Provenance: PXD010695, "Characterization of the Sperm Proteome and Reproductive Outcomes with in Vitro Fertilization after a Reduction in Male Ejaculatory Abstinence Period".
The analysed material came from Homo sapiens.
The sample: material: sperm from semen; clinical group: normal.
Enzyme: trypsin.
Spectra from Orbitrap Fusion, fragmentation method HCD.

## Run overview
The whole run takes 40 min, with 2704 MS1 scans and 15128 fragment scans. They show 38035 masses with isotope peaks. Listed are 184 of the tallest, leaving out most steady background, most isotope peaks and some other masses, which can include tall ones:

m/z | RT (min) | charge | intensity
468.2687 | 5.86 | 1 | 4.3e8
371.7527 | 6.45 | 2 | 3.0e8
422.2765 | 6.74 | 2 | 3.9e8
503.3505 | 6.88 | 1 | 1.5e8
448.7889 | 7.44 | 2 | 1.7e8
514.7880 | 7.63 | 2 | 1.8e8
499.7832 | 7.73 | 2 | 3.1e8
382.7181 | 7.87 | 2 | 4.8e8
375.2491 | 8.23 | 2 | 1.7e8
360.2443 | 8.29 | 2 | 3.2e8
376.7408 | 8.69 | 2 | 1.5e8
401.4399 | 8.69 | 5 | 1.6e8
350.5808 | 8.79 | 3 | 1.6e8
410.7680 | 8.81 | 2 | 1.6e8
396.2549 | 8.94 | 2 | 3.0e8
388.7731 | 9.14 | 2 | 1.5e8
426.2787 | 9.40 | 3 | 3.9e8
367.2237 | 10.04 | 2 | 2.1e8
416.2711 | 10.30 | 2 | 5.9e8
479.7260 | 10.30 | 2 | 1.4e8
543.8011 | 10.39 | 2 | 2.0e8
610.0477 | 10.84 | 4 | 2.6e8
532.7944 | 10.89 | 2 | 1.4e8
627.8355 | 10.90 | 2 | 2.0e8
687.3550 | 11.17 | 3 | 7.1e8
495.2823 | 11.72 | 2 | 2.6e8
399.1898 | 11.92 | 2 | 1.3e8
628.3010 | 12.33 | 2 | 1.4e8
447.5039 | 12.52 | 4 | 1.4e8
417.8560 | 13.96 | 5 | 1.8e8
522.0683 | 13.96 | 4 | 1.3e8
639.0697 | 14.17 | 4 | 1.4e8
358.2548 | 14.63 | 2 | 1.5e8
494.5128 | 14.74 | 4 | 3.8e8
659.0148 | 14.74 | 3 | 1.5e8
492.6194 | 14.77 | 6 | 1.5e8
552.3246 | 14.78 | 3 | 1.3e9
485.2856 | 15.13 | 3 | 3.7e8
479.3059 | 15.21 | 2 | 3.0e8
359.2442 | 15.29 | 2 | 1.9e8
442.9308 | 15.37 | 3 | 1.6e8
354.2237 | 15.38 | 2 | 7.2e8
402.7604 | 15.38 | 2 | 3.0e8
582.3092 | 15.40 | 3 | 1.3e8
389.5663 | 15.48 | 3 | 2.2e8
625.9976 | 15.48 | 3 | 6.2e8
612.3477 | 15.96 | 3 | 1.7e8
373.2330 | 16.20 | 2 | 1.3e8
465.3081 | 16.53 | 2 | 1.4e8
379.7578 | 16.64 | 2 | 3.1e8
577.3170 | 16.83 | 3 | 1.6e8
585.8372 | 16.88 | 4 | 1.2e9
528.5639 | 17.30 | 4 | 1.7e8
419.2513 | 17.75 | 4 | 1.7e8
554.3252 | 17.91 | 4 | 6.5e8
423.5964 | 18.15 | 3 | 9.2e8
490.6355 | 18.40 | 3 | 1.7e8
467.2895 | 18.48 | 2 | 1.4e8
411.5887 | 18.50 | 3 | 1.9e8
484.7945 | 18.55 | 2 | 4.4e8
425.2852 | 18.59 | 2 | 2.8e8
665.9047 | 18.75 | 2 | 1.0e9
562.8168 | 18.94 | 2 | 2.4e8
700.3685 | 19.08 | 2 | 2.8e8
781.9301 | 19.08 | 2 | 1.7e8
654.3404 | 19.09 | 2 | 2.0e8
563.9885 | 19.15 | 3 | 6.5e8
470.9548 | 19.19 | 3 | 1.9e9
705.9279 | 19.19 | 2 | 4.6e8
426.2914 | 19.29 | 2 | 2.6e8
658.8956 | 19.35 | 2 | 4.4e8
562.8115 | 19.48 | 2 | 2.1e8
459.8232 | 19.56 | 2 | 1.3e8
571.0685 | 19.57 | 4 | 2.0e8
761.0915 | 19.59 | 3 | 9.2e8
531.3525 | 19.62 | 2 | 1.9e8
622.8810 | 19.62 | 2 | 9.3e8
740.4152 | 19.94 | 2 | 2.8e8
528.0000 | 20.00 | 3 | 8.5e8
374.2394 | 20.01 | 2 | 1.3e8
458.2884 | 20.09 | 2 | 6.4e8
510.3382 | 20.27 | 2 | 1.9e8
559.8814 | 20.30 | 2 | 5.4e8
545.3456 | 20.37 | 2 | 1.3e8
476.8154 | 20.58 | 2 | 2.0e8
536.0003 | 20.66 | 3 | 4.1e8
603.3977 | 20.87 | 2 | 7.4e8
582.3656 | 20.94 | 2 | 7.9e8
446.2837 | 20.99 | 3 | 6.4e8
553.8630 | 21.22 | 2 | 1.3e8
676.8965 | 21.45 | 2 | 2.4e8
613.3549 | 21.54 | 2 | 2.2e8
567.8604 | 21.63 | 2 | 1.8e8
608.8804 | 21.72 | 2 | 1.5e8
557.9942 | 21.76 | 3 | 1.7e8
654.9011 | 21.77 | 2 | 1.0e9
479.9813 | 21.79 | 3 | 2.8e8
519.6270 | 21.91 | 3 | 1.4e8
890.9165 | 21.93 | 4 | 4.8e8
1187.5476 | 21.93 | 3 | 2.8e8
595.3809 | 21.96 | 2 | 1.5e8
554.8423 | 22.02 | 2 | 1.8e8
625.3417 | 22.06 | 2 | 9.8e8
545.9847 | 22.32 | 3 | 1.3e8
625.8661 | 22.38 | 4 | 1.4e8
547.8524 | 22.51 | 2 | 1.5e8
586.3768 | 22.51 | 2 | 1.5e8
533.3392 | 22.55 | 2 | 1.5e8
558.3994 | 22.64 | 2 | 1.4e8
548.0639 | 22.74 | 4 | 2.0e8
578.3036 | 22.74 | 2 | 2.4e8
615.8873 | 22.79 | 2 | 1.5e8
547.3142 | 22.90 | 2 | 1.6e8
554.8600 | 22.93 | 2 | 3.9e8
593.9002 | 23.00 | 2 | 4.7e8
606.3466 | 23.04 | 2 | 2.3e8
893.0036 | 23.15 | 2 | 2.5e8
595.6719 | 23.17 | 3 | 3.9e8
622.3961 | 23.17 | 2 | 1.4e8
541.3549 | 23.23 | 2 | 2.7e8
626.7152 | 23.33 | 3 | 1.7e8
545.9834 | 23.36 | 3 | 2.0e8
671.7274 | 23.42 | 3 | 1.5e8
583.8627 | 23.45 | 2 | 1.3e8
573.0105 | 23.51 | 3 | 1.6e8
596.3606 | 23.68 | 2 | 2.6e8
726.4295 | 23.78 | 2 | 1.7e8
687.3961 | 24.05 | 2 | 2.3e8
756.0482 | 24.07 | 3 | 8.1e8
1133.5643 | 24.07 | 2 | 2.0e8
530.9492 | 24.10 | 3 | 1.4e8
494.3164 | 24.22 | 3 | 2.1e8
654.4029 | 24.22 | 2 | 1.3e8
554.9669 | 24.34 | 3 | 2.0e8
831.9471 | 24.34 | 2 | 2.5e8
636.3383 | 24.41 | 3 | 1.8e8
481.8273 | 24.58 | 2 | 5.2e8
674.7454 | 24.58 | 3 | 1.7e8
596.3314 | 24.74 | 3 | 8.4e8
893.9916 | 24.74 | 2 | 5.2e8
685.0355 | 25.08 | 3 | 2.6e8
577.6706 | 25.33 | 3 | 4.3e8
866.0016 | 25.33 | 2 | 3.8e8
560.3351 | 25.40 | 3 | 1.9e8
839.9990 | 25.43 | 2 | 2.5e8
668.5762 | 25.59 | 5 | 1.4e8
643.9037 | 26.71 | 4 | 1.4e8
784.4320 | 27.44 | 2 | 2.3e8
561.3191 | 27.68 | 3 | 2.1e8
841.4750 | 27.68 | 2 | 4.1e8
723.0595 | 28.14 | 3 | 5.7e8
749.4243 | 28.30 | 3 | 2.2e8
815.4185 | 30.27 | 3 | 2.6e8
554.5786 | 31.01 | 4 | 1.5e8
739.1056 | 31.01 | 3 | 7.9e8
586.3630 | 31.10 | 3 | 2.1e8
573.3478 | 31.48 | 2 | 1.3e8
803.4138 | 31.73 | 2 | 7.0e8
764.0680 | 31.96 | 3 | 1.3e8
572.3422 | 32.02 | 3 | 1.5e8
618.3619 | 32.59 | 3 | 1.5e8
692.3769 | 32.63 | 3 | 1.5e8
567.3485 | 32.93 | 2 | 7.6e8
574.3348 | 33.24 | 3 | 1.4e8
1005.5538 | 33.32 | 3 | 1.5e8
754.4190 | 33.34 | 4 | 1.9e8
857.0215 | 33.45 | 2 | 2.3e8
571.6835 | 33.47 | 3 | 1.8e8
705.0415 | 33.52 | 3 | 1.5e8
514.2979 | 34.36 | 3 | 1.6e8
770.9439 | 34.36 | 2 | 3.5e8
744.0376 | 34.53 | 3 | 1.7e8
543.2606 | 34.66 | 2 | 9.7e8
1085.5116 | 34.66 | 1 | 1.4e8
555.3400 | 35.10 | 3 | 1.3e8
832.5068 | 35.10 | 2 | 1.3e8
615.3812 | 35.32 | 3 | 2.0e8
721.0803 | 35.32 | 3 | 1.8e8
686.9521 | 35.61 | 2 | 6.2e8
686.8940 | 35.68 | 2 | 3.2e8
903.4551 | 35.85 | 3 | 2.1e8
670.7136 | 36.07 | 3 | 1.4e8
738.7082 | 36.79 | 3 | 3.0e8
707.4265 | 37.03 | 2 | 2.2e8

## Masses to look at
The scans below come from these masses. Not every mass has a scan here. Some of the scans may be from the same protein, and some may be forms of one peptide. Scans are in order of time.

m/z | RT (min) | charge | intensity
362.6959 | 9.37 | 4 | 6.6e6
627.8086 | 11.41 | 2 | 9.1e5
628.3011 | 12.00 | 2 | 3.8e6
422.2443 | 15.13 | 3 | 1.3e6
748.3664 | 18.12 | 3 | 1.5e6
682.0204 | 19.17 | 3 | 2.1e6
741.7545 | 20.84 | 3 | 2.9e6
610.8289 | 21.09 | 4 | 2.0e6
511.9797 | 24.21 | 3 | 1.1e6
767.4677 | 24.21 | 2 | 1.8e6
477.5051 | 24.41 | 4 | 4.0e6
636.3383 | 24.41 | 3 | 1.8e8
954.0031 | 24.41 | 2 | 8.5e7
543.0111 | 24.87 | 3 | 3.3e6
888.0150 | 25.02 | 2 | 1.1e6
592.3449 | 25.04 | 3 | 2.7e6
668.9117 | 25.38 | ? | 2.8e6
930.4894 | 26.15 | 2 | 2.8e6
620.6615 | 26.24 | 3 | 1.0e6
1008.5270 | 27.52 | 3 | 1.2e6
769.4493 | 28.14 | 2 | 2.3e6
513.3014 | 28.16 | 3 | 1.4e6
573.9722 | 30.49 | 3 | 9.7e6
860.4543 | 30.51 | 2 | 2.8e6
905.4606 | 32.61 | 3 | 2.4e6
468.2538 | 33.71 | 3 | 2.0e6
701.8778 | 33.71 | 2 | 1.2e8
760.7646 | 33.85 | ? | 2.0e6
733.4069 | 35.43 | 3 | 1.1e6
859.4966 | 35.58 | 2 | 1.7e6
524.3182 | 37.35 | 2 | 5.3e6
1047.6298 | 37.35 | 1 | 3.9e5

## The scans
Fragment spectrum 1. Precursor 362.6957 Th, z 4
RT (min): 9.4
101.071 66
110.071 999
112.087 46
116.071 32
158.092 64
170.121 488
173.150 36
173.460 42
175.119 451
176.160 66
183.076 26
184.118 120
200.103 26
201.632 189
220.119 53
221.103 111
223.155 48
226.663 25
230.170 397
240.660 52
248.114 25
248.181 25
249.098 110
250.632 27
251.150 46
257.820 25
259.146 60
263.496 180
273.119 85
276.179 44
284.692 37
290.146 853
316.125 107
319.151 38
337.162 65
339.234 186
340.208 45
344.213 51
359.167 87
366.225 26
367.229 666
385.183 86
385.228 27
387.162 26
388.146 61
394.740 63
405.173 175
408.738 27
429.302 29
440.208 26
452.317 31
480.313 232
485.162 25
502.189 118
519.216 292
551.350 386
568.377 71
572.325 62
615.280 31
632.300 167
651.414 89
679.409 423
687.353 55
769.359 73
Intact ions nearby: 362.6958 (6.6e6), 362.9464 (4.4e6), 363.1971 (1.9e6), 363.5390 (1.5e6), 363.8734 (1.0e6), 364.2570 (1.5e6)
Peak identities: nothing assigned
Best match: none found

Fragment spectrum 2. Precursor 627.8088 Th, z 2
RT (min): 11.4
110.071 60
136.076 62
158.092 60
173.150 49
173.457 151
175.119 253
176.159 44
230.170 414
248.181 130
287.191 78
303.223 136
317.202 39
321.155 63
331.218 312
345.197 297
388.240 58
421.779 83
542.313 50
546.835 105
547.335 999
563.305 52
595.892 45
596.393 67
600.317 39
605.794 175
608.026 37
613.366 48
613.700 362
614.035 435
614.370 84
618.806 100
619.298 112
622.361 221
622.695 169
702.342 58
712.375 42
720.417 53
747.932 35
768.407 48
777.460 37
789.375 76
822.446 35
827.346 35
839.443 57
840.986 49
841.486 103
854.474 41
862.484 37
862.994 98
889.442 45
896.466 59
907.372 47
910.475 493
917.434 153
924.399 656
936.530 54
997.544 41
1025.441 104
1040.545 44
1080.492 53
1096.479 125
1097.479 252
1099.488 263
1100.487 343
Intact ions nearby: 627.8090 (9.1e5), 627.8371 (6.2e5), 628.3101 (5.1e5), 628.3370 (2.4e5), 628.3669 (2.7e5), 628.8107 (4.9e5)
Peak identities: [(175.12, "y1"), (827.35, "y6"), (924.40, "y7"), (331.22, "b1"), (542.31, "b3"), (702.34, "b4"), (789.38, "b5"), (917.43, "b6"), (1080.49, "b7"), (158.09, "y1-NH3"), (321.16, "y2-NH3"), (907.37, "y7-NH3"), (303.22, "a1"), (889.44, "a6"), (618.81, "parent-H2O^2+"), (619.30, "parent-NH3^2+"), (136.08, "immonium Y"), (230.17, "tag ion")]
Best match: (+229.16)-TPNC(+57.02)SQYR, secure, 99%
Likely interfering peptide: (+229.16)-DPTGPAAGPSR (2+, m/z 627.83): b4 600.32, y8 712.38, b6 768.41, b7 839.44, b8 896.47, y10 910.48

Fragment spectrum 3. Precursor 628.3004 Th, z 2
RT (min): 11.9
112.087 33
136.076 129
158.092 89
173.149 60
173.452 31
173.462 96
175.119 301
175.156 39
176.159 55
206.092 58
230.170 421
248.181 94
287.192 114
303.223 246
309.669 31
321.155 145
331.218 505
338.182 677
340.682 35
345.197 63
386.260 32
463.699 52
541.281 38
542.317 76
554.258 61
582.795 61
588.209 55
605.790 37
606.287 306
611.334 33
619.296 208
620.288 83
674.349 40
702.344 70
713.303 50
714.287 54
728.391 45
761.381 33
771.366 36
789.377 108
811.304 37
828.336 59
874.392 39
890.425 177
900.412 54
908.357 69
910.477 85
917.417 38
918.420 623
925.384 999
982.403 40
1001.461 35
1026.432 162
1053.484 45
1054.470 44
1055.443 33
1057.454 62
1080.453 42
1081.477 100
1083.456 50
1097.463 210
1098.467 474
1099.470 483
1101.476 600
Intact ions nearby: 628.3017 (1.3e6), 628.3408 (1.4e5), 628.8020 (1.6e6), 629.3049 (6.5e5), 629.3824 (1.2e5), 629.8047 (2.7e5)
Against scan 2, this peptide measures about 0.98 Da heavier. The peaks in common include scan 2's b1, b3, b4, b5 and y1. Moved by the same mass: scan 2's b6 to 918.42, b7 to 1081.48, y6 to 828.34, y7 to 925.38.
Peak identities: [(175.12, "y1"), (338.18, "y2"), (554.26, "y4"), (714.29, "y5"), (828.34, "y6"), (925.38, "y7"), (331.22, "b1"), (542.32, "b3"), (702.34, "b4"), (789.38, "b5"), (918.42, "b6"), (1081.48, "b7"), (158.09, "y1-NH3"), (321.16, "y2-NH3"), (811.30, "y6-NH3"), (908.36, "y7-NH3"), (771.37, "b5-H2O"), (900.41, "b6-H2O"), (303.22, "a1"), (674.35, "a4"), (761.38, "a5"), (890.43, "a6"), (1053.48, "a7"), (619.30, "parent-H2O^2+"), (588.21, "internal PNC(+57.02)SQ(+0.98)"), (112.09, "immonium R-NH3"), (136.08, "immonium Y"), (230.17, "tag ion")]
Best match: (+229.16)-TPNC(+57.02)SQ(+0.98)YR, secure, 99%

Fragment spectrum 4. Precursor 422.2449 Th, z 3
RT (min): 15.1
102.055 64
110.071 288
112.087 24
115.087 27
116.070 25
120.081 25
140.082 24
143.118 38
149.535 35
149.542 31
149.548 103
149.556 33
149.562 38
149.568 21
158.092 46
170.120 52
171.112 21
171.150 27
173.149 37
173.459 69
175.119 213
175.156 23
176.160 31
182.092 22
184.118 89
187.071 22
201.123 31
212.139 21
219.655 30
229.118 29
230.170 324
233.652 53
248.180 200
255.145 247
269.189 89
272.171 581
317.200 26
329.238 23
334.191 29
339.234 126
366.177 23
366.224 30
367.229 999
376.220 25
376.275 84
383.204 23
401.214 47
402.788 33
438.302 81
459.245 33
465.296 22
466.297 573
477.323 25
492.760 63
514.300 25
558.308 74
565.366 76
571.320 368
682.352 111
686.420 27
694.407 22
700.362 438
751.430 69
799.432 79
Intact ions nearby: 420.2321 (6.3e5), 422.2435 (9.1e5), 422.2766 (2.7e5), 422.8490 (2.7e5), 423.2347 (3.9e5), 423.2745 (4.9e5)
Peak identities: [(175.12, "y1"), (272.17, "y2"), (401.21, "y3"), (514.30, "y4"), (571.32, "y5"), (700.36, "y6"), (799.43, "y7"), (367.23, "b1"), (184.12, "b1^2+"), (466.30, "b2"), (233.65, "b2^2+"), (565.37, "b3"), (694.41, "b4"), (751.43, "b5"), (376.22, "b5^2+"), (158.09, "y1-NH3"), (255.15, "y2-NH3"), (383.20, "y3-H2O"), (682.35, "y6-H2O"), (339.23, "a1"), (438.30, "a2"), (143.12, "internal GL-CO"), (171.11, "internal GL"), (187.07, "internal EG"), (201.12, "internal VE-CO"), (229.12, "internal VE"), (102.06, "immonium E"), (110.07, "immonium H"), (112.09, "immonium R-NH3"), (230.17, "tag ion")]
Best match: (+229.16)-HVVEGLEPR, secure, 99%

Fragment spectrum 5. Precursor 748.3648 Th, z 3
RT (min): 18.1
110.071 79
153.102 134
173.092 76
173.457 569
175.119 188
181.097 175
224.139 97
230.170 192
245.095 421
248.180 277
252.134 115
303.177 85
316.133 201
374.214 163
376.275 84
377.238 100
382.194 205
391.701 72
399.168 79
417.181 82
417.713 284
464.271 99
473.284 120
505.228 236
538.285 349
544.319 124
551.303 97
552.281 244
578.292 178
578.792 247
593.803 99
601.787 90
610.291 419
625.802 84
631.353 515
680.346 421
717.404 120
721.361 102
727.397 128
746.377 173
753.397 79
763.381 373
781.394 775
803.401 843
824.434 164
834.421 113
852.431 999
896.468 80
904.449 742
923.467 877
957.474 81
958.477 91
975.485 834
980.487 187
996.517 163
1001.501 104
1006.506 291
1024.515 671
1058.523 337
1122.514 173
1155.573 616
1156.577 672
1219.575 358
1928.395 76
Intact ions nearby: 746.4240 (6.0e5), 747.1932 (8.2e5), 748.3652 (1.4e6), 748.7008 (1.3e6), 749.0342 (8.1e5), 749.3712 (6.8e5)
Peak identities: [(175.12, "y1"), (303.18, "y2"), (374.21, "y3"), (473.28, "y4"), (544.32, "y5"), (631.35, "y6"), (746.38, "y7"), (803.40, "y8"), (904.45, "y9"), (975.49, "y10"), (1122.51, "y11"), (1219.58, "y12"), (610.29, "y12^2+"), (377.24, "b1"), (464.27, "b2"), (551.30, "b3"), (680.35, "b4"), (781.39, "b5"), (852.43, "b6"), (923.47, "b7"), (1024.52, "b8"), (957.47, "y10-H2O"), (1058.52, "y11-CH4SO"), (1155.57, "y12-CH4SO"), (578.29, "y12-CH4SO^2+"), (763.38, "b5-H2O"), (834.42, "b6-H2O"), (1006.51, "b8-H2O"), (753.40, "a5"), (824.43, "a6"), (996.52, "a8"), (173.09, "internal TA"), (245.10, "internal PM(+15.99)"), (316.13, "internal PM(+15.99)A"), (417.18, "internal ATPM(+15.99)"), (230.17, "tag ion"), (578.79, "y12-CH4SO^2+ iso1"), (958.48, "y10-H2O iso1"), (1156.58, "y12-CH4SO iso1")]
Best match: (+229.16)-FSSETAATPM(+15.99)ATGDSAVAQR, secure, 99%

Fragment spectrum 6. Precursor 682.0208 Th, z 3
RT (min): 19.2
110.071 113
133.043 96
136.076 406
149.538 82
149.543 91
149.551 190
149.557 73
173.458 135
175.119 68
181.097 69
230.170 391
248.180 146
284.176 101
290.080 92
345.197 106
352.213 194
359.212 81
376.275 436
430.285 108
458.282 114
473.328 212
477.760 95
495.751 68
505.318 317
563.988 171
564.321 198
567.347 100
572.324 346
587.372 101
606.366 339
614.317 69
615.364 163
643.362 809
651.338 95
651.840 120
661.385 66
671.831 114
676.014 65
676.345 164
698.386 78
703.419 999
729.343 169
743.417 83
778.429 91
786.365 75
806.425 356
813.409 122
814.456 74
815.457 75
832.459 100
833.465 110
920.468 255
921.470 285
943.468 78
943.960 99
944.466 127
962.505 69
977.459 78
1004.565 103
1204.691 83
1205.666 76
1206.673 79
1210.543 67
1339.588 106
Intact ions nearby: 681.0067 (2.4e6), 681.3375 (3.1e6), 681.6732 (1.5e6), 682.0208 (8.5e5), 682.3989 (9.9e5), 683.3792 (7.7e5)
Peak identities: [(175.12, "y1"), (743.42, "y6"), (430.29, "b2"), (567.35, "b3"), (284.18, "b3^2+"), (698.39, "b4"), (676.01, "parent-NH3^3+"), (110.07, "immonium H"), (230.17, "tag ion"), (676.35, "parent-NH3^3+ iso1")]
Best match: (+229.16)-TVHMMPM(+15.99)QVQVQVNR picked at isotope +1, outside chance, 20%; (+229.16)-TVHMM(+15.99)PMQVQVQVNR picked at isotope +1, outside chance, 10%

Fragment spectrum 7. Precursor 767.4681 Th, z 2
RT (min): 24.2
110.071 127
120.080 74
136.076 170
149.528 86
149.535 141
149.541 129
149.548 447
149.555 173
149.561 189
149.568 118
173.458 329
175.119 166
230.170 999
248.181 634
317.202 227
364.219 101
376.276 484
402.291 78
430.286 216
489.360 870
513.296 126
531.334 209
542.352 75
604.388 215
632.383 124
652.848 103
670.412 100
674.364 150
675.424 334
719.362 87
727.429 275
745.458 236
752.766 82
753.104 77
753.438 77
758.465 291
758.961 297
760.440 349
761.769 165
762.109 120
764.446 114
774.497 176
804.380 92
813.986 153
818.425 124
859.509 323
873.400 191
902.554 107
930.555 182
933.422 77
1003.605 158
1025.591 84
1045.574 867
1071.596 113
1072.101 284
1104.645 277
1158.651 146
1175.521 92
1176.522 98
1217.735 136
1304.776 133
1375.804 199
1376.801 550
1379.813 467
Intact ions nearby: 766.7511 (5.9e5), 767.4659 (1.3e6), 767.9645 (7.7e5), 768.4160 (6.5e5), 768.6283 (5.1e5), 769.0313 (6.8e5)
Peak identities: [(376.28, "y1"), (489.36, "y2"), (604.39, "y3"), (675.42, "y4"), (774.50, "y5"), (902.55, "y6"), (1003.61, "y7"), (1104.65, "y8"), (1217.74, "y9"), (317.20, "b1"), (430.29, "b2"), (531.33, "b3"), (632.38, "b4"), (760.44, "b5"), (859.51, "b6"), (930.56, "b7"), (1045.57, "b8"), (1158.65, "b9"), (402.29, "a2"), (758.47, "parent-H2O^2+"), (758.96, "parent-NH3^2+"), (230.17, "tag ion")]
Best match: (+229.16)-SLTTQVADLK(+229.16), secure, 99%
Likely interfering peptide: (+229.16)-AIQQGINAVNQEAMNNAQR (3+, m/z 767.07): y1 175.12, b3 542.35, b4 670.41, b5 727.43, y7 804.38, y8 933.42, b8 1025.59, y10 1175.52

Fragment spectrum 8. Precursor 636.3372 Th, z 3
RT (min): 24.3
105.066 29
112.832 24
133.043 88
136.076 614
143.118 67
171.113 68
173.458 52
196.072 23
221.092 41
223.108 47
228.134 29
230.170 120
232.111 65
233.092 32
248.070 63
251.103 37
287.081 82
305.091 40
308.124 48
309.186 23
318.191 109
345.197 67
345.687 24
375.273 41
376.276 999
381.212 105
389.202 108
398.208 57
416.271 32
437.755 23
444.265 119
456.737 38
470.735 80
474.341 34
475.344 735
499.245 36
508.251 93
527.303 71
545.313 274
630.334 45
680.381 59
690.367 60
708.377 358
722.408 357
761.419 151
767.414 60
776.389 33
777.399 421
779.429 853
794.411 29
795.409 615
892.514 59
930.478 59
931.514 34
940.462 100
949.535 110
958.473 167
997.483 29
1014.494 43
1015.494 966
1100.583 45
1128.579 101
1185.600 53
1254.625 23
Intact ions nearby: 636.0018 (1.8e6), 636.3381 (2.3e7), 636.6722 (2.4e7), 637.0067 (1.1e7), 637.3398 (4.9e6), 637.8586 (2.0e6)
Peak identities: [(376.28, "y1"), (475.34, "y2"), (318.19, "y3^2+"), (722.41, "y4"), (779.43, "y5"), (892.51, "y6"), (949.54, "y7"), (345.20, "b1"), (444.27, "b2"), (545.31, "b3"), (708.38, "b4"), (795.41, "b5"), (958.47, "b6"), (1015.49, "b7"), (1128.58, "b8"), (1185.60, "b9"), (761.42, "y5-H2O"), (381.21, "y5-H2O^2+"), (437.76, "y6-H2O^2+"), (527.30, "b3-H2O"), (690.37, "b4-H2O"), (777.40, "b5-H2O"), (940.46, "b6-H2O"), (997.48, "b7-H2O"), (1254.63, "b10-H2O"), (416.27, "a2"), (680.38, "a4"), (767.41, "a5"), (930.48, "a6"), (1100.58, "a8"), (630.33, "parent-H2O^3+"), (143.12, "internal GL-CO"), (171.11, "internal GL"), (221.09, "internal YG"), (223.11, "internal YS-CO"), (228.13, "internal GLG"), (233.09, "internal YS-H2O"), (248.07, "internal SC(+57.02)"), (251.10, "internal YS"), (287.08, "internal GSC(+57.02)-H2O"), (305.09, "internal GSC(+57.02)"), (308.12, "internal SYG"), (133.04, "immonium C(cam)"), (136.08, "immonium Y"), (230.17, "tag ion")]
Best match: (+229.16)-DVTYSYGLGSC(+57.02)VK(+229.16), secure, 99%

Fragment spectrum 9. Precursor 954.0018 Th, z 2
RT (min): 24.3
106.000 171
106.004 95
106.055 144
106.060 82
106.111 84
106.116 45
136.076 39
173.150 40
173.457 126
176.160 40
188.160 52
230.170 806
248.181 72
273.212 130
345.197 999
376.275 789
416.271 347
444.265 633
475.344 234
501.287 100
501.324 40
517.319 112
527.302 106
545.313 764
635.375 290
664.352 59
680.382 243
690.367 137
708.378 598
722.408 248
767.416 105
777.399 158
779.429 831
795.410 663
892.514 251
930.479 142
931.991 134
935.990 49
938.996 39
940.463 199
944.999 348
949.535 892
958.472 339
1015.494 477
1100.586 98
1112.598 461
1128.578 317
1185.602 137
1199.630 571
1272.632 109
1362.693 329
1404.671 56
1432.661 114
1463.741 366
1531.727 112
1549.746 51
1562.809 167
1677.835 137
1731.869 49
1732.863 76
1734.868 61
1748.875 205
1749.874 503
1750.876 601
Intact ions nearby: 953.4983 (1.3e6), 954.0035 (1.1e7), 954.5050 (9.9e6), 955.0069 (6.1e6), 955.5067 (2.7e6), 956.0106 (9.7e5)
Same neutral mass as scan 8, in a different charge state and at about the same time. Recurring here: scan 8's b8, b9, y1, y2, y4, y5, y6 and y7.
Peak identities: [(376.28, "y1"), (475.34, "y2"), (635.38, "y3"), (722.41, "y4"), (779.43, "y5"), (892.51, "y6"), (949.54, "y7"), (1112.60, "y8"), (1199.63, "y9"), (1362.69, "y10"), (1463.74, "y11"), (1562.81, "y12"), (345.20, "b1"), (444.27, "b2"), (545.31, "b3"), (708.38, "b4"), (795.41, "b5"), (958.47, "b6"), (1015.49, "b7"), (1128.58, "b8"), (1185.60, "b9"), (1272.63, "b10"), (1432.66, "b11"), (1531.73, "b12"), (527.30, "b3-H2O"), (690.37, "b4-H2O"), (777.40, "b5-H2O"), (940.46, "b6-H2O"), (416.27, "a2"), (517.32, "a3"), (680.38, "a4"), (767.42, "a5"), (930.48, "a6"), (1100.59, "a8"), (1404.67, "a11"), (945.00, "parent-H2O^2+"), (136.08, "immonium Y"), (230.17, "tag ion")]
Best match: (+229.16)-DVTYSYGLGSC(+57.02)VK(+229.16), secure, 99%

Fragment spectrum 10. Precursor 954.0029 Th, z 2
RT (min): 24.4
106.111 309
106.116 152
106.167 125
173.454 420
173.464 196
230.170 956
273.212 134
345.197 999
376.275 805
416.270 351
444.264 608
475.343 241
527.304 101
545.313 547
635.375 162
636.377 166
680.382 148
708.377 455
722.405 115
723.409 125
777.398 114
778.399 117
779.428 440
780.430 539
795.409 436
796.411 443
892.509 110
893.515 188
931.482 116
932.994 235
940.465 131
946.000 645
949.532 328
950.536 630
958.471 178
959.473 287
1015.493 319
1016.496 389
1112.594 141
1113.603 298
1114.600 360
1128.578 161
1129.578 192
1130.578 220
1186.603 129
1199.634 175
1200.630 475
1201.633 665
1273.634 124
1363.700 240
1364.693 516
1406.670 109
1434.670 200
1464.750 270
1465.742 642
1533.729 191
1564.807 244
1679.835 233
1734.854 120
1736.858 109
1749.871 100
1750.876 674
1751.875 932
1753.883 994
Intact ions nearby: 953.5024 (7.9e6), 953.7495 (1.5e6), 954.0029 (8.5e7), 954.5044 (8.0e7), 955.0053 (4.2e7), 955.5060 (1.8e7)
Same neutral mass as scan 8, in a different charge state and at about the same time. Recurring here: scan 8's b7, b8, y1, y2, y4, y5, y6 and y7.
Peak identities: [(376.28, "y1"), (475.34, "y2"), (635.38, "y3"), (722.41, "y4"), (779.43, "y5"), (892.51, "y6"), (949.53, "y7"), (1112.59, "y8"), (1199.63, "y9"), (345.20, "b1"), (444.26, "b2"), (545.31, "b3"), (708.38, "b4"), (795.41, "b5"), (958.47, "b6"), (1015.49, "b7"), (1128.58, "b8"), (527.30, "b3-H2O"), (777.40, "b5-H2O"), (940.47, "b6-H2O"), (416.27, "a2"), (680.38, "a4"), (230.17, "tag ion"), (796.41, "b5 iso1"), (1016.50, "b7 iso1"), (1129.58, "b8 iso1"), (1130.58, "b8 iso2")]
Best match: (+229.16)-DVTYSYGLGSC(+57.02)VK(+229.16), secure, 99%

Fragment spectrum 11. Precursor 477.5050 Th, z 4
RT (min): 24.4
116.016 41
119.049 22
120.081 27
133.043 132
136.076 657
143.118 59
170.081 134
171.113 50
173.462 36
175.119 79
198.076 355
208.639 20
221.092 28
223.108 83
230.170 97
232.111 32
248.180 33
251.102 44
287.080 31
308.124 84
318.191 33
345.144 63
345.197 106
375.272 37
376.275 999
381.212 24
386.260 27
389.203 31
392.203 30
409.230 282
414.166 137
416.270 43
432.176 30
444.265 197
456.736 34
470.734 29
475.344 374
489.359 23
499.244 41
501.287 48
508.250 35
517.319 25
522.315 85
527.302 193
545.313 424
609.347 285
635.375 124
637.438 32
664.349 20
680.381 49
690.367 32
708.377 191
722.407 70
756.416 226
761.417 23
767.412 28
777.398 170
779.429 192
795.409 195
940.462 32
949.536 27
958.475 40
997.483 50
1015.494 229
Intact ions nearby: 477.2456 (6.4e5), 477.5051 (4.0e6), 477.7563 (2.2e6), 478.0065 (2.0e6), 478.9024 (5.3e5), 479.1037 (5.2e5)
Same neutral mass as scan 10, in a different charge state and at about the same time. The peaks in common include scan 10's b6, b7, y1, y2, y3, y4, y5 and y7.
Peak identities: [(376.28, "y1"), (475.34, "y2"), (635.38, "y3"), (318.19, "y3^2+"), (722.41, "y4"), (779.43, "y5"), (949.54, "y7"), (345.20, "b1"), (444.27, "b2"), (545.31, "b3"), (708.38, "b4"), (795.41, "b5"), (958.48, "b6"), (1015.49, "b7"), (761.42, "y5-H2O"), (381.21, "y5-H2O^2+"), (527.30, "b3-H2O"), (690.37, "b4-H2O"), (777.40, "b5-H2O"), (940.46, "b6-H2O"), (997.48, "b7-H2O"), (416.27, "a2"), (517.32, "a3"), (680.38, "a4"), (767.41, "a5"), (143.12, "internal GL-CO"), (171.11, "internal GL"), (221.09, "internal YG"), (223.11, "internal YS-CO"), (251.10, "internal YS"), (308.12, "internal SYG"), (414.17, "internal YSY"), (133.04, "immonium C(cam)"), (136.08, "immonium Y"), (230.17, "tag ion")]
Best match: (+229.16)-DVTYSYGLGSC(+57.02)VK(+229.16), secure, 99%

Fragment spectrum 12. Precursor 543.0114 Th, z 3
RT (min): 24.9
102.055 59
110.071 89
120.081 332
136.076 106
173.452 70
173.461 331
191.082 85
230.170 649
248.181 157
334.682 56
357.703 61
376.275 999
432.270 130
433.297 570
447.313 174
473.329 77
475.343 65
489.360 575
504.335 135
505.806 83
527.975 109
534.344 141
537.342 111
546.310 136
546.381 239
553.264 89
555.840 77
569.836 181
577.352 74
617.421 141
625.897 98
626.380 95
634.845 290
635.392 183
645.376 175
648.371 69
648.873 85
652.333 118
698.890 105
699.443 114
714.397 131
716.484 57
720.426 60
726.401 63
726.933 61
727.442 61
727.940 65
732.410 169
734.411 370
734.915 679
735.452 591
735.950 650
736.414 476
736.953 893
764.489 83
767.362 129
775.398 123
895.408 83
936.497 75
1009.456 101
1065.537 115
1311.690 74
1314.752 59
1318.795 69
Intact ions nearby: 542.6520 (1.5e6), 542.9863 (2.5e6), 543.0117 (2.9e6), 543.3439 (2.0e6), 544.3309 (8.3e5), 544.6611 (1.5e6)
Peak identities: [(376.28, "y1"), (489.36, "y2"), (617.42, "y3"), (764.49, "y4"), (625.90, "y6^2+"), (432.27, "b3^2+"), (505.81, "b4^2+"), (569.84, "b5^2+"), (626.38, "b6^2+"), (716.48, "b2-H2O"), (537.34, "parent-NH3^3+"), (102.06, "immonium E"), (120.08, "immonium F"), (230.17, "tag ion")]
Best match: (+229.16)-FK(+229.16)EFQIK(+229.16), secure, 98%

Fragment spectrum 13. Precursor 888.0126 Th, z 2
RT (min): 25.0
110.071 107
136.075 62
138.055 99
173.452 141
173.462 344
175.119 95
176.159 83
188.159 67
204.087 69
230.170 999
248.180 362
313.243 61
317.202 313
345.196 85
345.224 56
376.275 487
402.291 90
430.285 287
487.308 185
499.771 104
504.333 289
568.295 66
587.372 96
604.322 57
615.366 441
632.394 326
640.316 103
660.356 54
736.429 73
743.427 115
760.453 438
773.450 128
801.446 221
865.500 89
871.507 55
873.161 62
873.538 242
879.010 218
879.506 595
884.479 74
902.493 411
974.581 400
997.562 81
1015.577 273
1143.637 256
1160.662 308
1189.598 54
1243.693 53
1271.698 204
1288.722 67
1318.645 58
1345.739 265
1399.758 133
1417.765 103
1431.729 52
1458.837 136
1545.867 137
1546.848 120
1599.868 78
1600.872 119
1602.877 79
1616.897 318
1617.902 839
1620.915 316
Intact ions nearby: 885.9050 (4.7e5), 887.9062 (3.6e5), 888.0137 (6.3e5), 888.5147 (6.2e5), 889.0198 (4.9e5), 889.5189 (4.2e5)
Peak identities: [(376.28, "y1"), (504.33, "y2"), (632.39, "y3"), (760.45, "y4"), (873.54, "y5"), (974.58, "y6"), (1160.66, "y7"), (1288.72, "y8"), (1345.74, "y9"), (1458.84, "y10"), (317.20, "b1"), (430.29, "b2"), (487.31, "b3"), (615.37, "b4"), (801.45, "b5"), (902.49, "b6"), (1015.58, "b7"), (1143.64, "b8"), (1271.70, "b9"), (1399.76, "b10"), (743.43, "y4-NH3"), (884.48, "b6-H2O"), (997.56, "b7-H2O"), (402.29, "a2"), (587.37, "a4"), (773.45, "a5"), (1243.69, "a9"), (879.01, "parent-H2O^2+"), (879.51, "parent-NH3^2+"), (230.17, "tag ion")]
Best match: (+229.16)-SLGQWTIQQQK(+229.16), secure, 99%
Likely interfering peptide: (+229.16)-DLEC(+57.02)VTNLQEVAR (2+, m/z 888.46): y1 175.12, y3 345.22, y10 1189.60, y11 1318.65, y12 1431.73

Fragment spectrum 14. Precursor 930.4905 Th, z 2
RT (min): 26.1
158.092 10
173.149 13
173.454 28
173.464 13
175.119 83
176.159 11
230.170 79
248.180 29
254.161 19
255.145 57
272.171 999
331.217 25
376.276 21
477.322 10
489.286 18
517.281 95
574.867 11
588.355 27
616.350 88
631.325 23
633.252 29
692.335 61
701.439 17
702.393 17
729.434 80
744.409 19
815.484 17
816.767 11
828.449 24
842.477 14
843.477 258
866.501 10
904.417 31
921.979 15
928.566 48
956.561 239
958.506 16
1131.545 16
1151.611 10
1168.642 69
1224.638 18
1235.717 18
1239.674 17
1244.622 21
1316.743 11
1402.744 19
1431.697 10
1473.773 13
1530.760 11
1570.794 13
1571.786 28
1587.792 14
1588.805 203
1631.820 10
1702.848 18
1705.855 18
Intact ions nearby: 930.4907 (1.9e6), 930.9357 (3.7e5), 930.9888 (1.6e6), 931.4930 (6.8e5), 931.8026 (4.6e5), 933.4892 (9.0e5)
Peak identities: [(175.12, "y1"), (272.17, "y2"), (692.34, "y6"), (904.42, "y8"), (1131.55, "y10"), (1244.62, "y11"), (331.22, "b1"), (517.28, "b3"), (616.35, "b4"), (729.43, "b5"), (843.48, "b6"), (956.56, "b7"), (1168.64, "b9"), (1239.67, "b10"), (1402.74, "b11"), (1473.77, "b12"), (1588.81, "b13"), (158.09, "y1-NH3"), (254.16, "y2-H2O"), (255.15, "y2-NH3"), (1151.61, "b9-NH3"), (1570.79, "b13-H2O"), (1571.79, "b13-NH3"), (489.29, "a3"), (588.36, "a4"), (701.44, "a5"), (815.48, "a6"), (928.57, "a7"), (921.98, "parent-NH3^2+"), (633.25, "internal PDAYAD"), (230.17, "tag ion")]
Best match: (+229.16)-TGEVLNIPDAYADPR, secure, 99%

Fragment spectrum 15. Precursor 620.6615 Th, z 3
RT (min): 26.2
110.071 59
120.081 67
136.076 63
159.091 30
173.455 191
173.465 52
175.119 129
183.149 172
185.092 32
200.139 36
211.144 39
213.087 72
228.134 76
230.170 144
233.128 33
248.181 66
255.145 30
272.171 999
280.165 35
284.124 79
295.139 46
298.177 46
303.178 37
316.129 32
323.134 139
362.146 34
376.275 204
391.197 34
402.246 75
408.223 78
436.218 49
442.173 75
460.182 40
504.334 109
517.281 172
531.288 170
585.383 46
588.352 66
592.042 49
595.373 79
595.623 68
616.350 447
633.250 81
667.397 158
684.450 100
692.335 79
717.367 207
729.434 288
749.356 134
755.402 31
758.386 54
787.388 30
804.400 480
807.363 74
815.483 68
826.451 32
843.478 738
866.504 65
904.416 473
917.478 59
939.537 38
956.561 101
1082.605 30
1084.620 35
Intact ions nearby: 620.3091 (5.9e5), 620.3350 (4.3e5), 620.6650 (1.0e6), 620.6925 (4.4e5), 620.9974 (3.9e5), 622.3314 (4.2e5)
The same neutral mass as scan 14, in a different charge state and at about the same time. The peaks in common include scan 14's b4, b5, b6, b7, y1, y2, y6 and y8.
Peak identities: [(175.12, "y1"), (272.17, "y2"), (692.34, "y6"), (807.36, "y7"), (904.42, "y8"), (517.28, "b3"), (616.35, "b4"), (729.43, "b5"), (843.48, "b6"), (956.56, "b7"), (255.15, "y2-NH3"), (826.45, "b6-NH3"), (939.54, "b7-NH3"), (588.35, "a4"), (815.48, "a6"), (183.15, "internal IP-CO"), (185.09, "internal PD-CO"), (200.14, "internal LN-CO"), (211.14, "internal IP"), (213.09, "internal PD"), (228.13, "internal LN"), (284.12, "internal PDA"), (633.25, "internal PDAYAD"), (136.08, "immonium Y"), (230.17, "tag ion")]
Best match: (+229.16)-TGEVLNIPDAYADPR, secure, 99%

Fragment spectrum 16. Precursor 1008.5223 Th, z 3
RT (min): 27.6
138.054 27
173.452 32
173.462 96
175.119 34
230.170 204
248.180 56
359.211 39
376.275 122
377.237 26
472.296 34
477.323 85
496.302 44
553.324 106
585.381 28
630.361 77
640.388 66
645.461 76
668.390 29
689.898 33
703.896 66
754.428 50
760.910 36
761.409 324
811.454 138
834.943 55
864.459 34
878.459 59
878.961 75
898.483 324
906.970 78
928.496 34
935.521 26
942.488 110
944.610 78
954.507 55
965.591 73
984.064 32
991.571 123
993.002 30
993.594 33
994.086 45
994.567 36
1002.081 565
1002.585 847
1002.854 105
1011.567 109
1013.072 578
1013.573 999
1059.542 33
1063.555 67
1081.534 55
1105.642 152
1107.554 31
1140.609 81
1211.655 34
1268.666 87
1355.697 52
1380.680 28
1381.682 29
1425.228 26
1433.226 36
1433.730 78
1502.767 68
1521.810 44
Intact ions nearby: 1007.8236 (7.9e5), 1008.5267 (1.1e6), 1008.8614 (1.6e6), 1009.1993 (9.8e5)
Peak identities: [(376.28, "y1"), (477.32, "y2"), (640.39, "y3"), (754.43, "y4"), (811.45, "y5"), (898.48, "y6"), (1011.57, "y7"), (1140.61, "y8"), (1211.66, "y9"), (1268.67, "y10"), (1355.70, "y11"), (1502.77, "y12"), (377.24, "b1"), (496.30, "b4^2+"), (1105.64, "b5"), (553.32, "b5^2+"), (630.36, "b7^2+"), (703.90, "b8^2+"), (1521.81, "b9"), (761.41, "b9^2+"), (834.94, "b10^2+"), (878.46, "b11^2+"), (906.97, "b12^2+"), (942.49, "b13^2+"), (1063.56, "b15^2+"), (1002.85, "parent-NH3^3+"), (230.17, "tag ion"), (878.96, "b11^2+ iso1")]
Best match: (+229.16)-FQK(+229.16)ENPGFDFSGAEISGNYTK(+229.16), probable, 90%

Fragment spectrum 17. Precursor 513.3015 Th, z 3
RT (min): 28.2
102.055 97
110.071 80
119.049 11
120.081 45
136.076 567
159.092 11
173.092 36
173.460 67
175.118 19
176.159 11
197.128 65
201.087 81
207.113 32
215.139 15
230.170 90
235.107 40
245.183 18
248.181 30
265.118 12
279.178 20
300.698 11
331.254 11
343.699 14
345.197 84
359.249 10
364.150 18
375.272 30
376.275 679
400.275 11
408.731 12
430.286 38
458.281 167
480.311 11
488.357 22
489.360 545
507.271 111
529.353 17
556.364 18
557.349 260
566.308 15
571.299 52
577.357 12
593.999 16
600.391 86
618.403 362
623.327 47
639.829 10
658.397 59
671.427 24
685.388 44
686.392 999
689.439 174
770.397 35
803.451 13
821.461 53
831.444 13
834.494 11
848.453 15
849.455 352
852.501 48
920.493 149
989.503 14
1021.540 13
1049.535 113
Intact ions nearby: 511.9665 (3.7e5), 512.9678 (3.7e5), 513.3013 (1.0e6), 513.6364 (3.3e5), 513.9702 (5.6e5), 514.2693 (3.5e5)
Peak identities: [(376.28, "y1"), (489.36, "y2"), (245.18, "y2^2+"), (618.40, "y3"), (689.44, "y4"), (852.50, "y5"), (345.20, "b1"), (458.28, "b2"), (557.35, "b3"), (686.39, "b4"), (849.46, "b5"), (920.49, "b6"), (1049.54, "b7"), (359.25, "y1-NH3"), (600.39, "y3-H2O"), (300.70, "y3-H2O^2+"), (671.43, "y4-H2O"), (834.49, "y5-H2O"), (831.44, "b5-H2O"), (430.29, "a2"), (529.35, "a3"), (658.40, "a4"), (821.46, "a5"), (1021.54, "a7"), (173.09, "internal AE-CO"), (201.09, "internal AE"), (207.11, "internal YA-CO"), (235.11, "internal YA"), (364.15, "internal EYA"), (102.06, "immonium E"), (136.08, "immonium Y"), (230.17, "tag ion")]
Best match: (+229.16)-DIVEYAELK(+229.16), secure, 99%

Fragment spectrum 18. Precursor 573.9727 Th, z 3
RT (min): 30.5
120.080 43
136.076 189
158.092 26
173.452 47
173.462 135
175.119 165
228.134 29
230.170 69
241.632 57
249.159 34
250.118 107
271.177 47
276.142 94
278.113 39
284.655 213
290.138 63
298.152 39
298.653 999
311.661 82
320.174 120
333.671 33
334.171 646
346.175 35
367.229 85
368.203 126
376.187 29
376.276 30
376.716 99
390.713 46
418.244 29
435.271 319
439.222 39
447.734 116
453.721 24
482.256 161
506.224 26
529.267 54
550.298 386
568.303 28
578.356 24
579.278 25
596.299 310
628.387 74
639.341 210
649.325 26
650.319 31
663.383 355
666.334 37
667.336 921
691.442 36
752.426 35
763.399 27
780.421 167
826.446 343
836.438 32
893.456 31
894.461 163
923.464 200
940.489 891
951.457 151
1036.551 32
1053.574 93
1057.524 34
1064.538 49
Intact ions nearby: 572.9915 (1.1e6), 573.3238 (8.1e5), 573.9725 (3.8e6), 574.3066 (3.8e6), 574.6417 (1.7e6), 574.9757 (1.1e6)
Peak identities: [(175.12, "y1"), (435.27, "y3"), (550.30, "y4"), (663.38, "y5"), (826.45, "y6"), (940.49, "y7"), (1053.57, "y8"), (367.23, "b1"), (482.26, "b2"), (241.63, "b2^2+"), (596.30, "b3"), (298.65, "b3^2+"), (667.34, "b4"), (334.17, "b4^2+"), (780.42, "b5"), (390.71, "b5^2+"), (894.46, "b6"), (447.73, "b6^2+"), (1057.52, "b7"), (529.27, "b7^2+"), (158.09, "y1-NH3"), (271.18, "y2-NH3"), (418.24, "y3-NH3"), (923.46, "y7-NH3"), (1036.55, "y8-NH3"), (579.28, "b3-NH3"), (290.14, "b3-NH3^2+"), (649.33, "b4-H2O"), (763.40, "b5-NH3"), (439.22, "b6-NH3^2+"), (639.34, "a4"), (752.43, "a5"), (228.13, "internal IN"), (250.12, "internal NY-CO"), (278.11, "internal NY"), (376.19, "internal LDF"), (506.22, "internal NYLD"), (120.08, "immonium F"), (136.08, "immonium Y"), (230.17, "tag ion")]
Best match: (+229.16)-HDNAINYLDFLR, secure, 99%

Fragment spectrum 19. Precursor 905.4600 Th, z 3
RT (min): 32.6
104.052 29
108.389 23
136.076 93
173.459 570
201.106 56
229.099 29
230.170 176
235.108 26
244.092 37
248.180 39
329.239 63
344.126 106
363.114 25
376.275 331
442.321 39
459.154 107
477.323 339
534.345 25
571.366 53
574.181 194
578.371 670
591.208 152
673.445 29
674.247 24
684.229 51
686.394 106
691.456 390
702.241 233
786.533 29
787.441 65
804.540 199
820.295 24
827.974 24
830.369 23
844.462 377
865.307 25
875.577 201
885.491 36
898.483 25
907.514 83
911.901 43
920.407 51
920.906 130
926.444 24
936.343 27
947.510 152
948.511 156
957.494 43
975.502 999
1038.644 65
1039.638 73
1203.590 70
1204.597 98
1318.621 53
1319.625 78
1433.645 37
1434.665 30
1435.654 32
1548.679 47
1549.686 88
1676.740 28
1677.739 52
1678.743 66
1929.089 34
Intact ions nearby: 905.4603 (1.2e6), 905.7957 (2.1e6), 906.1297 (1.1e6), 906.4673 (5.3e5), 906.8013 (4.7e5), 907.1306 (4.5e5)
Peak identities: [(376.28, "y1"), (477.32, "y2"), (578.37, "y3"), (691.46, "y4"), (804.54, "y5"), (875.58, "y6"), (1038.64, "y7"), (329.24, "b1"), (442.32, "b2"), (571.37, "b3"), (686.39, "b4"), (787.44, "b5"), (844.46, "b6"), (975.50, "b7"), (1203.59, "b9"), (1318.62, "b10"), (1433.65, "b11"), (1548.68, "b12"), (1676.74, "b13"), (673.45, "y4-H2O"), (786.53, "y5-H2O"), (957.49, "b7-H2O"), (947.51, "a7"), (201.11, "internal MP-CO"), (229.10, "internal MP"), (235.11, "internal YA"), (244.09, "internal DQ"), (344.13, "internal PMD"), (459.15, "internal PMDD"), (574.18, "internal PMDDD"), (702.24, "internal PMDDDQ"), (104.05, "immonium M"), (136.08, "immonium Y"), (230.17, "tag ion"), (948.51, "a7 iso1"), (1204.60, "b9 iso1"), (1319.63, "b10 iso1"), (1677.74, "b13 iso1"), (1678.74, "b13 iso2")]
Best match: (+229.16)-VLEDTGMPMDDDQYALLTTK(+229.16), secure, 99%

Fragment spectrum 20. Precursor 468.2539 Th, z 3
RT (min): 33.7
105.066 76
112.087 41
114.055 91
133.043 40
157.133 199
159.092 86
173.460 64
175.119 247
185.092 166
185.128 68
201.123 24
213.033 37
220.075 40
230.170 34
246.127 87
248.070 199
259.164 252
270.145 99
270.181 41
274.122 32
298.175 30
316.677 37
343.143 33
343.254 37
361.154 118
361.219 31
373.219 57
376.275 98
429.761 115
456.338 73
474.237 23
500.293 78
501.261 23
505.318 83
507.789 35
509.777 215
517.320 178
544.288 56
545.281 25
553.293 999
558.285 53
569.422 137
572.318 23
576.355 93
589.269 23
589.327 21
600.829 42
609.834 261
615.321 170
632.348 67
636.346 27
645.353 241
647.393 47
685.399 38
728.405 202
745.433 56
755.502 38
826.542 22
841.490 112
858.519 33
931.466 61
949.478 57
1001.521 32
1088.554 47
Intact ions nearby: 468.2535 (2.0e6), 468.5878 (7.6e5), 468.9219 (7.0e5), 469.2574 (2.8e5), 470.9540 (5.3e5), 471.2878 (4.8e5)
Peak identities: [(175.12, "y1"), (517.32, "y4"), (259.16, "y4^2+"), (632.35, "y5"), (316.68, "y5^2+"), (745.43, "y6"), (373.22, "y6^2+"), (858.52, "y7"), (429.76, "y7^2+"), (509.78, "y8^2+"), (553.29, "y9^2+"), (609.83, "y10^2+"), (645.35, "y11^2+"), (114.06, "b1"), (185.09, "b2"), (298.18, "b3"), (500.29, "y4-NH3"), (615.32, "y5-NH3"), (728.41, "y6-NH3"), (841.49, "y7-NH3"), (1001.52, "y8-NH3"), (501.26, "y8-NH3^2+"), (1088.55, "y9-NH3"), (544.29, "y9-H2O^2+"), (600.83, "y10-H2O^2+"), (636.35, "y11-H2O^2+"), (270.18, "a3"), (157.13, "internal AL-CO"), (185.13, "internal AL"), (201.12, "internal LS"), (220.08, "internal SC(+57.02)-CO"), (246.13, "internal C(+57.02)L-CO"), (248.07, "internal SC(+57.02)"), (274.12, "internal C(+57.02)L"), (343.14, "internal LSC(+57.02)-H2O"), (361.15, "internal LSC(+57.02)"), (474.24, "internal LSC(+57.02)L"), (112.09, "immonium R-NH3"), (133.04, "immonium C(cam)")]
Best match: (+42.01)-AALSC(+57.02)LLDSVRR, secure, 99%

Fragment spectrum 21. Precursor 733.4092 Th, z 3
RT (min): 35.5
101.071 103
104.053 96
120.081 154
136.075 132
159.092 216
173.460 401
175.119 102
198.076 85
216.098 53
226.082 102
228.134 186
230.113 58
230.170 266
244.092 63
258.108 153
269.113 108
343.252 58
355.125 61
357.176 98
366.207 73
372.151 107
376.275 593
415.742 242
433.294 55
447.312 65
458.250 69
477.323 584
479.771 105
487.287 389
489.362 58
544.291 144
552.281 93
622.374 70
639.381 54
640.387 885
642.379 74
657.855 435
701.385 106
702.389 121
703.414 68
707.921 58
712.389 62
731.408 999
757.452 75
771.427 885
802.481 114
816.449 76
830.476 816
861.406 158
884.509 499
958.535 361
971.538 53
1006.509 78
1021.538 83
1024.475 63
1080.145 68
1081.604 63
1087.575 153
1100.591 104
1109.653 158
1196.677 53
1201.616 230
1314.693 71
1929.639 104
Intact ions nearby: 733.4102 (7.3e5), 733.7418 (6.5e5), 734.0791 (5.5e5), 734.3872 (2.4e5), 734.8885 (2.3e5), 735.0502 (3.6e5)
Peak identities: [(376.28, "y1"), (477.32, "y2"), (640.39, "y3"), (771.43, "y4"), (884.51, "y5"), (487.29, "b2"), (731.41, "b4"), (830.48, "b5"), (958.54, "b6"), (1087.58, "b7"), (1201.62, "b8"), (1314.69, "b9"), (622.37, "y3-H2O"), (703.41, "a4"), (802.48, "a5"), (216.10, "internal EN-CO"), (226.08, "internal EN-H2O"), (228.13, "internal VQ"), (230.11, "internal QE-CO"), (244.09, "internal EN"), (258.11, "internal QE"), (357.18, "internal VQE"), (372.15, "internal QEN"), (101.07, "immonium Q"), (104.05, "immonium M"), (120.08, "immonium F"), (136.08, "immonium Y"), (159.09, "immonium W"), (230.17, "tag ion")]
Best match: (+229.16)-WAPFVQENLLMYTK(+229.16), secure, 99%

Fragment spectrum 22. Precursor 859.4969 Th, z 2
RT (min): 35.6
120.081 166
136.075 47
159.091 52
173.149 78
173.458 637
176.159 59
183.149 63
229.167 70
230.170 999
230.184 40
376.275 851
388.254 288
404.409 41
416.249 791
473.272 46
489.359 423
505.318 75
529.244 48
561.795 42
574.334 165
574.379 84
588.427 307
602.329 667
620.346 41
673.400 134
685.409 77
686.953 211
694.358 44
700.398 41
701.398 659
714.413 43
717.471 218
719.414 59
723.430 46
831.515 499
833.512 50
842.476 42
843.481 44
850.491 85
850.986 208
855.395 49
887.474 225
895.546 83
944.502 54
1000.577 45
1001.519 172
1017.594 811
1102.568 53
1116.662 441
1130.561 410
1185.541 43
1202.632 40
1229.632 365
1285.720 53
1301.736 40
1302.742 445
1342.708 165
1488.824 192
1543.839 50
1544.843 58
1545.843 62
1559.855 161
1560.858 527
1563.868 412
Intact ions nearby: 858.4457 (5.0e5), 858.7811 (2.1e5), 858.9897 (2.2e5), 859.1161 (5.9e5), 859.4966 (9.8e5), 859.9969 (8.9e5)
Peak identities: [(376.28, "y1"), (489.36, "y2"), (588.43, "y3"), (717.47, "y4"), (831.52, "y5"), (1017.59, "y6"), (1116.66, "y7"), (1302.74, "y8"), (416.25, "b1"), (602.33, "b2"), (701.40, "b3"), (887.47, "b4"), (1001.52, "b5"), (1130.56, "b6"), (1229.63, "b7"), (1342.71, "b8"), (1285.72, "y8-NH3"), (388.25, "a1"), (574.33, "a2"), (673.40, "a3"), (1102.57, "a6"), (850.49, "parent-H2O^2+"), (850.99, "parent-NH3^2+"), (529.24, "internal VWNE"), (159.09, "immonium W"), (230.17, "tag ion")]
Best match: (+229.16)-WWVWNEVIK(+229.16), secure, 99%

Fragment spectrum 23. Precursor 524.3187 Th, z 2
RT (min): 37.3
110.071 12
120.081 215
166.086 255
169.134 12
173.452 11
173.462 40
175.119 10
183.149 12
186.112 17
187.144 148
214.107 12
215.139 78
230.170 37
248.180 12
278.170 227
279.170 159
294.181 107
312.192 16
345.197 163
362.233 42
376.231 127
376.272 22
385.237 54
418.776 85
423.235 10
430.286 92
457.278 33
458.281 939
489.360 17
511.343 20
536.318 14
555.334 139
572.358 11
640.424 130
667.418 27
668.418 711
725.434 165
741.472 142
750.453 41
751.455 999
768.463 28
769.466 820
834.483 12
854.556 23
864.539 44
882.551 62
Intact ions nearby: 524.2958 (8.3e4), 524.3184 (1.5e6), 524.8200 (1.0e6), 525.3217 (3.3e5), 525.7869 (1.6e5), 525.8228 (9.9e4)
Peak identities: [(166.09, "y1"), (279.17, "y2"), (345.20, "b1"), (458.28, "b2"), (555.33, "b3"), (668.42, "b4"), (769.47, "b5"), (882.55, "b6"), (751.46, "b5-H2O"), (864.54, "b6-H2O"), (430.29, "a2"), (640.42, "a4"), (741.47, "a5"), (854.56, "a6"), (187.14, "internal LT-CO"), (215.14, "internal LT"), (294.18, "internal PLT-H2O"), (312.19, "internal PLT"), (120.08, "immonium F"), (230.17, "tag ion")]
Best match: (+229.16)-DLPLTLF, secure, 99%

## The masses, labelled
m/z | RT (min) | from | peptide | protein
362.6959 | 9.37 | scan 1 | not assigned | -
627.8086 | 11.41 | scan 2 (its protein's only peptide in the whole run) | (+229.16)-TPNC(+57.02)SQYR | SPINK2 (rests on one peptide)
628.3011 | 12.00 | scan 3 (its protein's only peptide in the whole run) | (+229.16)-TPNC(+57.02)SQ(+0.98)YR | SPINK2 (rests on one peptide)
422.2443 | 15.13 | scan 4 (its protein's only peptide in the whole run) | (+229.16)-HVVEGLEPR | FANK1 (rests on one peptide)
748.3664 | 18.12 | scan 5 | (+229.16)-FSSETAATPM(+15.99)ATGDSAVAQR | EFCAB6
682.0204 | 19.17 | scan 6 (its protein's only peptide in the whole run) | (+229.16)-TVHMMPM(+15.99)QVQVQVNR picked at isotope +1 (only a guess) | MUC2, if the peptide is right (rests on one peptide)
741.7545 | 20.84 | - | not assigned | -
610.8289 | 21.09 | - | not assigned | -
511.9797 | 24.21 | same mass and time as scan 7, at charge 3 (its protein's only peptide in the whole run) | (+229.16)-SLTTQVADLK(+229.16) | OFD1 (rests on one peptide)
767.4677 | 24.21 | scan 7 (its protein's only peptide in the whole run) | (+229.16)-SLTTQVADLK(+229.16) | OFD1 (rests on one peptide)
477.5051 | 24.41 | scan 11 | (+229.16)-DVTYSYGLGSC(+57.02)VK(+229.16) | ODF1
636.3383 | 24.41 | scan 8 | (+229.16)-DVTYSYGLGSC(+57.02)VK(+229.16) | ODF1
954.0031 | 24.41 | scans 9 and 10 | (+229.16)-DVTYSYGLGSC(+57.02)VK(+229.16) | ODF1
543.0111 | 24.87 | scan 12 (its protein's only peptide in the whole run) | (+229.16)-FK(+229.16)EFQIK(+229.16) | CNBD2 (rests on one peptide)
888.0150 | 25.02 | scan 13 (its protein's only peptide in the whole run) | (+229.16)-SLGQWTIQQQK(+229.16) | PARP9 (rests on one peptide)
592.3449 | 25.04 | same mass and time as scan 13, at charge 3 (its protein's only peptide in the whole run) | (+229.16)-SLGQWTIQQQK(+229.16) | PARP9 (rests on one peptide)
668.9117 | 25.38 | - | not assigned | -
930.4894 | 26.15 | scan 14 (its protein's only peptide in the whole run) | (+229.16)-TGEVLNIPDAYADPR | PDE10A (rests on one peptide)
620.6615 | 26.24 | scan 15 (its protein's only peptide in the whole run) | (+229.16)-TGEVLNIPDAYADPR | PDE10A (rests on one peptide)
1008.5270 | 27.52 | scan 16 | (+229.16)-FQK(+229.16)ENPGFDFSGAEISGNYTK(+229.16) | NUDCD2
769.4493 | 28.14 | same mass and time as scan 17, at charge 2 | (+229.16)-DIVEYAELK(+229.16) | CYFIP1
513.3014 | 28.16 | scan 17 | (+229.16)-DIVEYAELK(+229.16) | CYFIP1
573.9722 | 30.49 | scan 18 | (+229.16)-HDNAINYLDFLR | EFCAB6
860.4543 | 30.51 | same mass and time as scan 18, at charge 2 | (+229.16)-HDNAINYLDFLR | EFCAB6
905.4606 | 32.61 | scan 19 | (+229.16)-VLEDTGMPMDDDQYALLTTK(+229.16) | EFCAB6
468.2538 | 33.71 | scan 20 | (+42.01)-AALSC(+57.02)LLDSVRR | ODF1
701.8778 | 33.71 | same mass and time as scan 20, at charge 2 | (+42.01)-AALSC(+57.02)LLDSVRR | ODF1
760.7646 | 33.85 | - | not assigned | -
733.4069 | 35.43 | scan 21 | (+229.16)-WAPFVQENLLMYTK(+229.16) | SMPD4
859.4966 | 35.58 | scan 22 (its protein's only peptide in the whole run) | (+229.16)-WWVWNEVIK(+229.16) | AK9 (rests on one peptide)
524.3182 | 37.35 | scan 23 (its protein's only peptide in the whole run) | (+229.16)-DLPLTLF | RBKS (rests on one peptide)
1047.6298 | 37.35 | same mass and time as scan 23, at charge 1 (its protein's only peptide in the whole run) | (+229.16)-DLPLTLF | RBKS (rests on one peptide)

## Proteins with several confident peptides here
- Scans 5, 18 and 19: 3 peptides of EF-hand calcium-binding domain-containing protein 6 (EFCAB6, Q5THR3). These scans cover residues 662-681, 1017-1028 and 1241-1260 of its 1501 residues.
- Scans 8, 9, 10, 11 and 20: 2 peptides of Outer dense fiber protein 1 (ODF1, Q14990). These scans cover residues 2-13 and 185-197 of its 250 residues.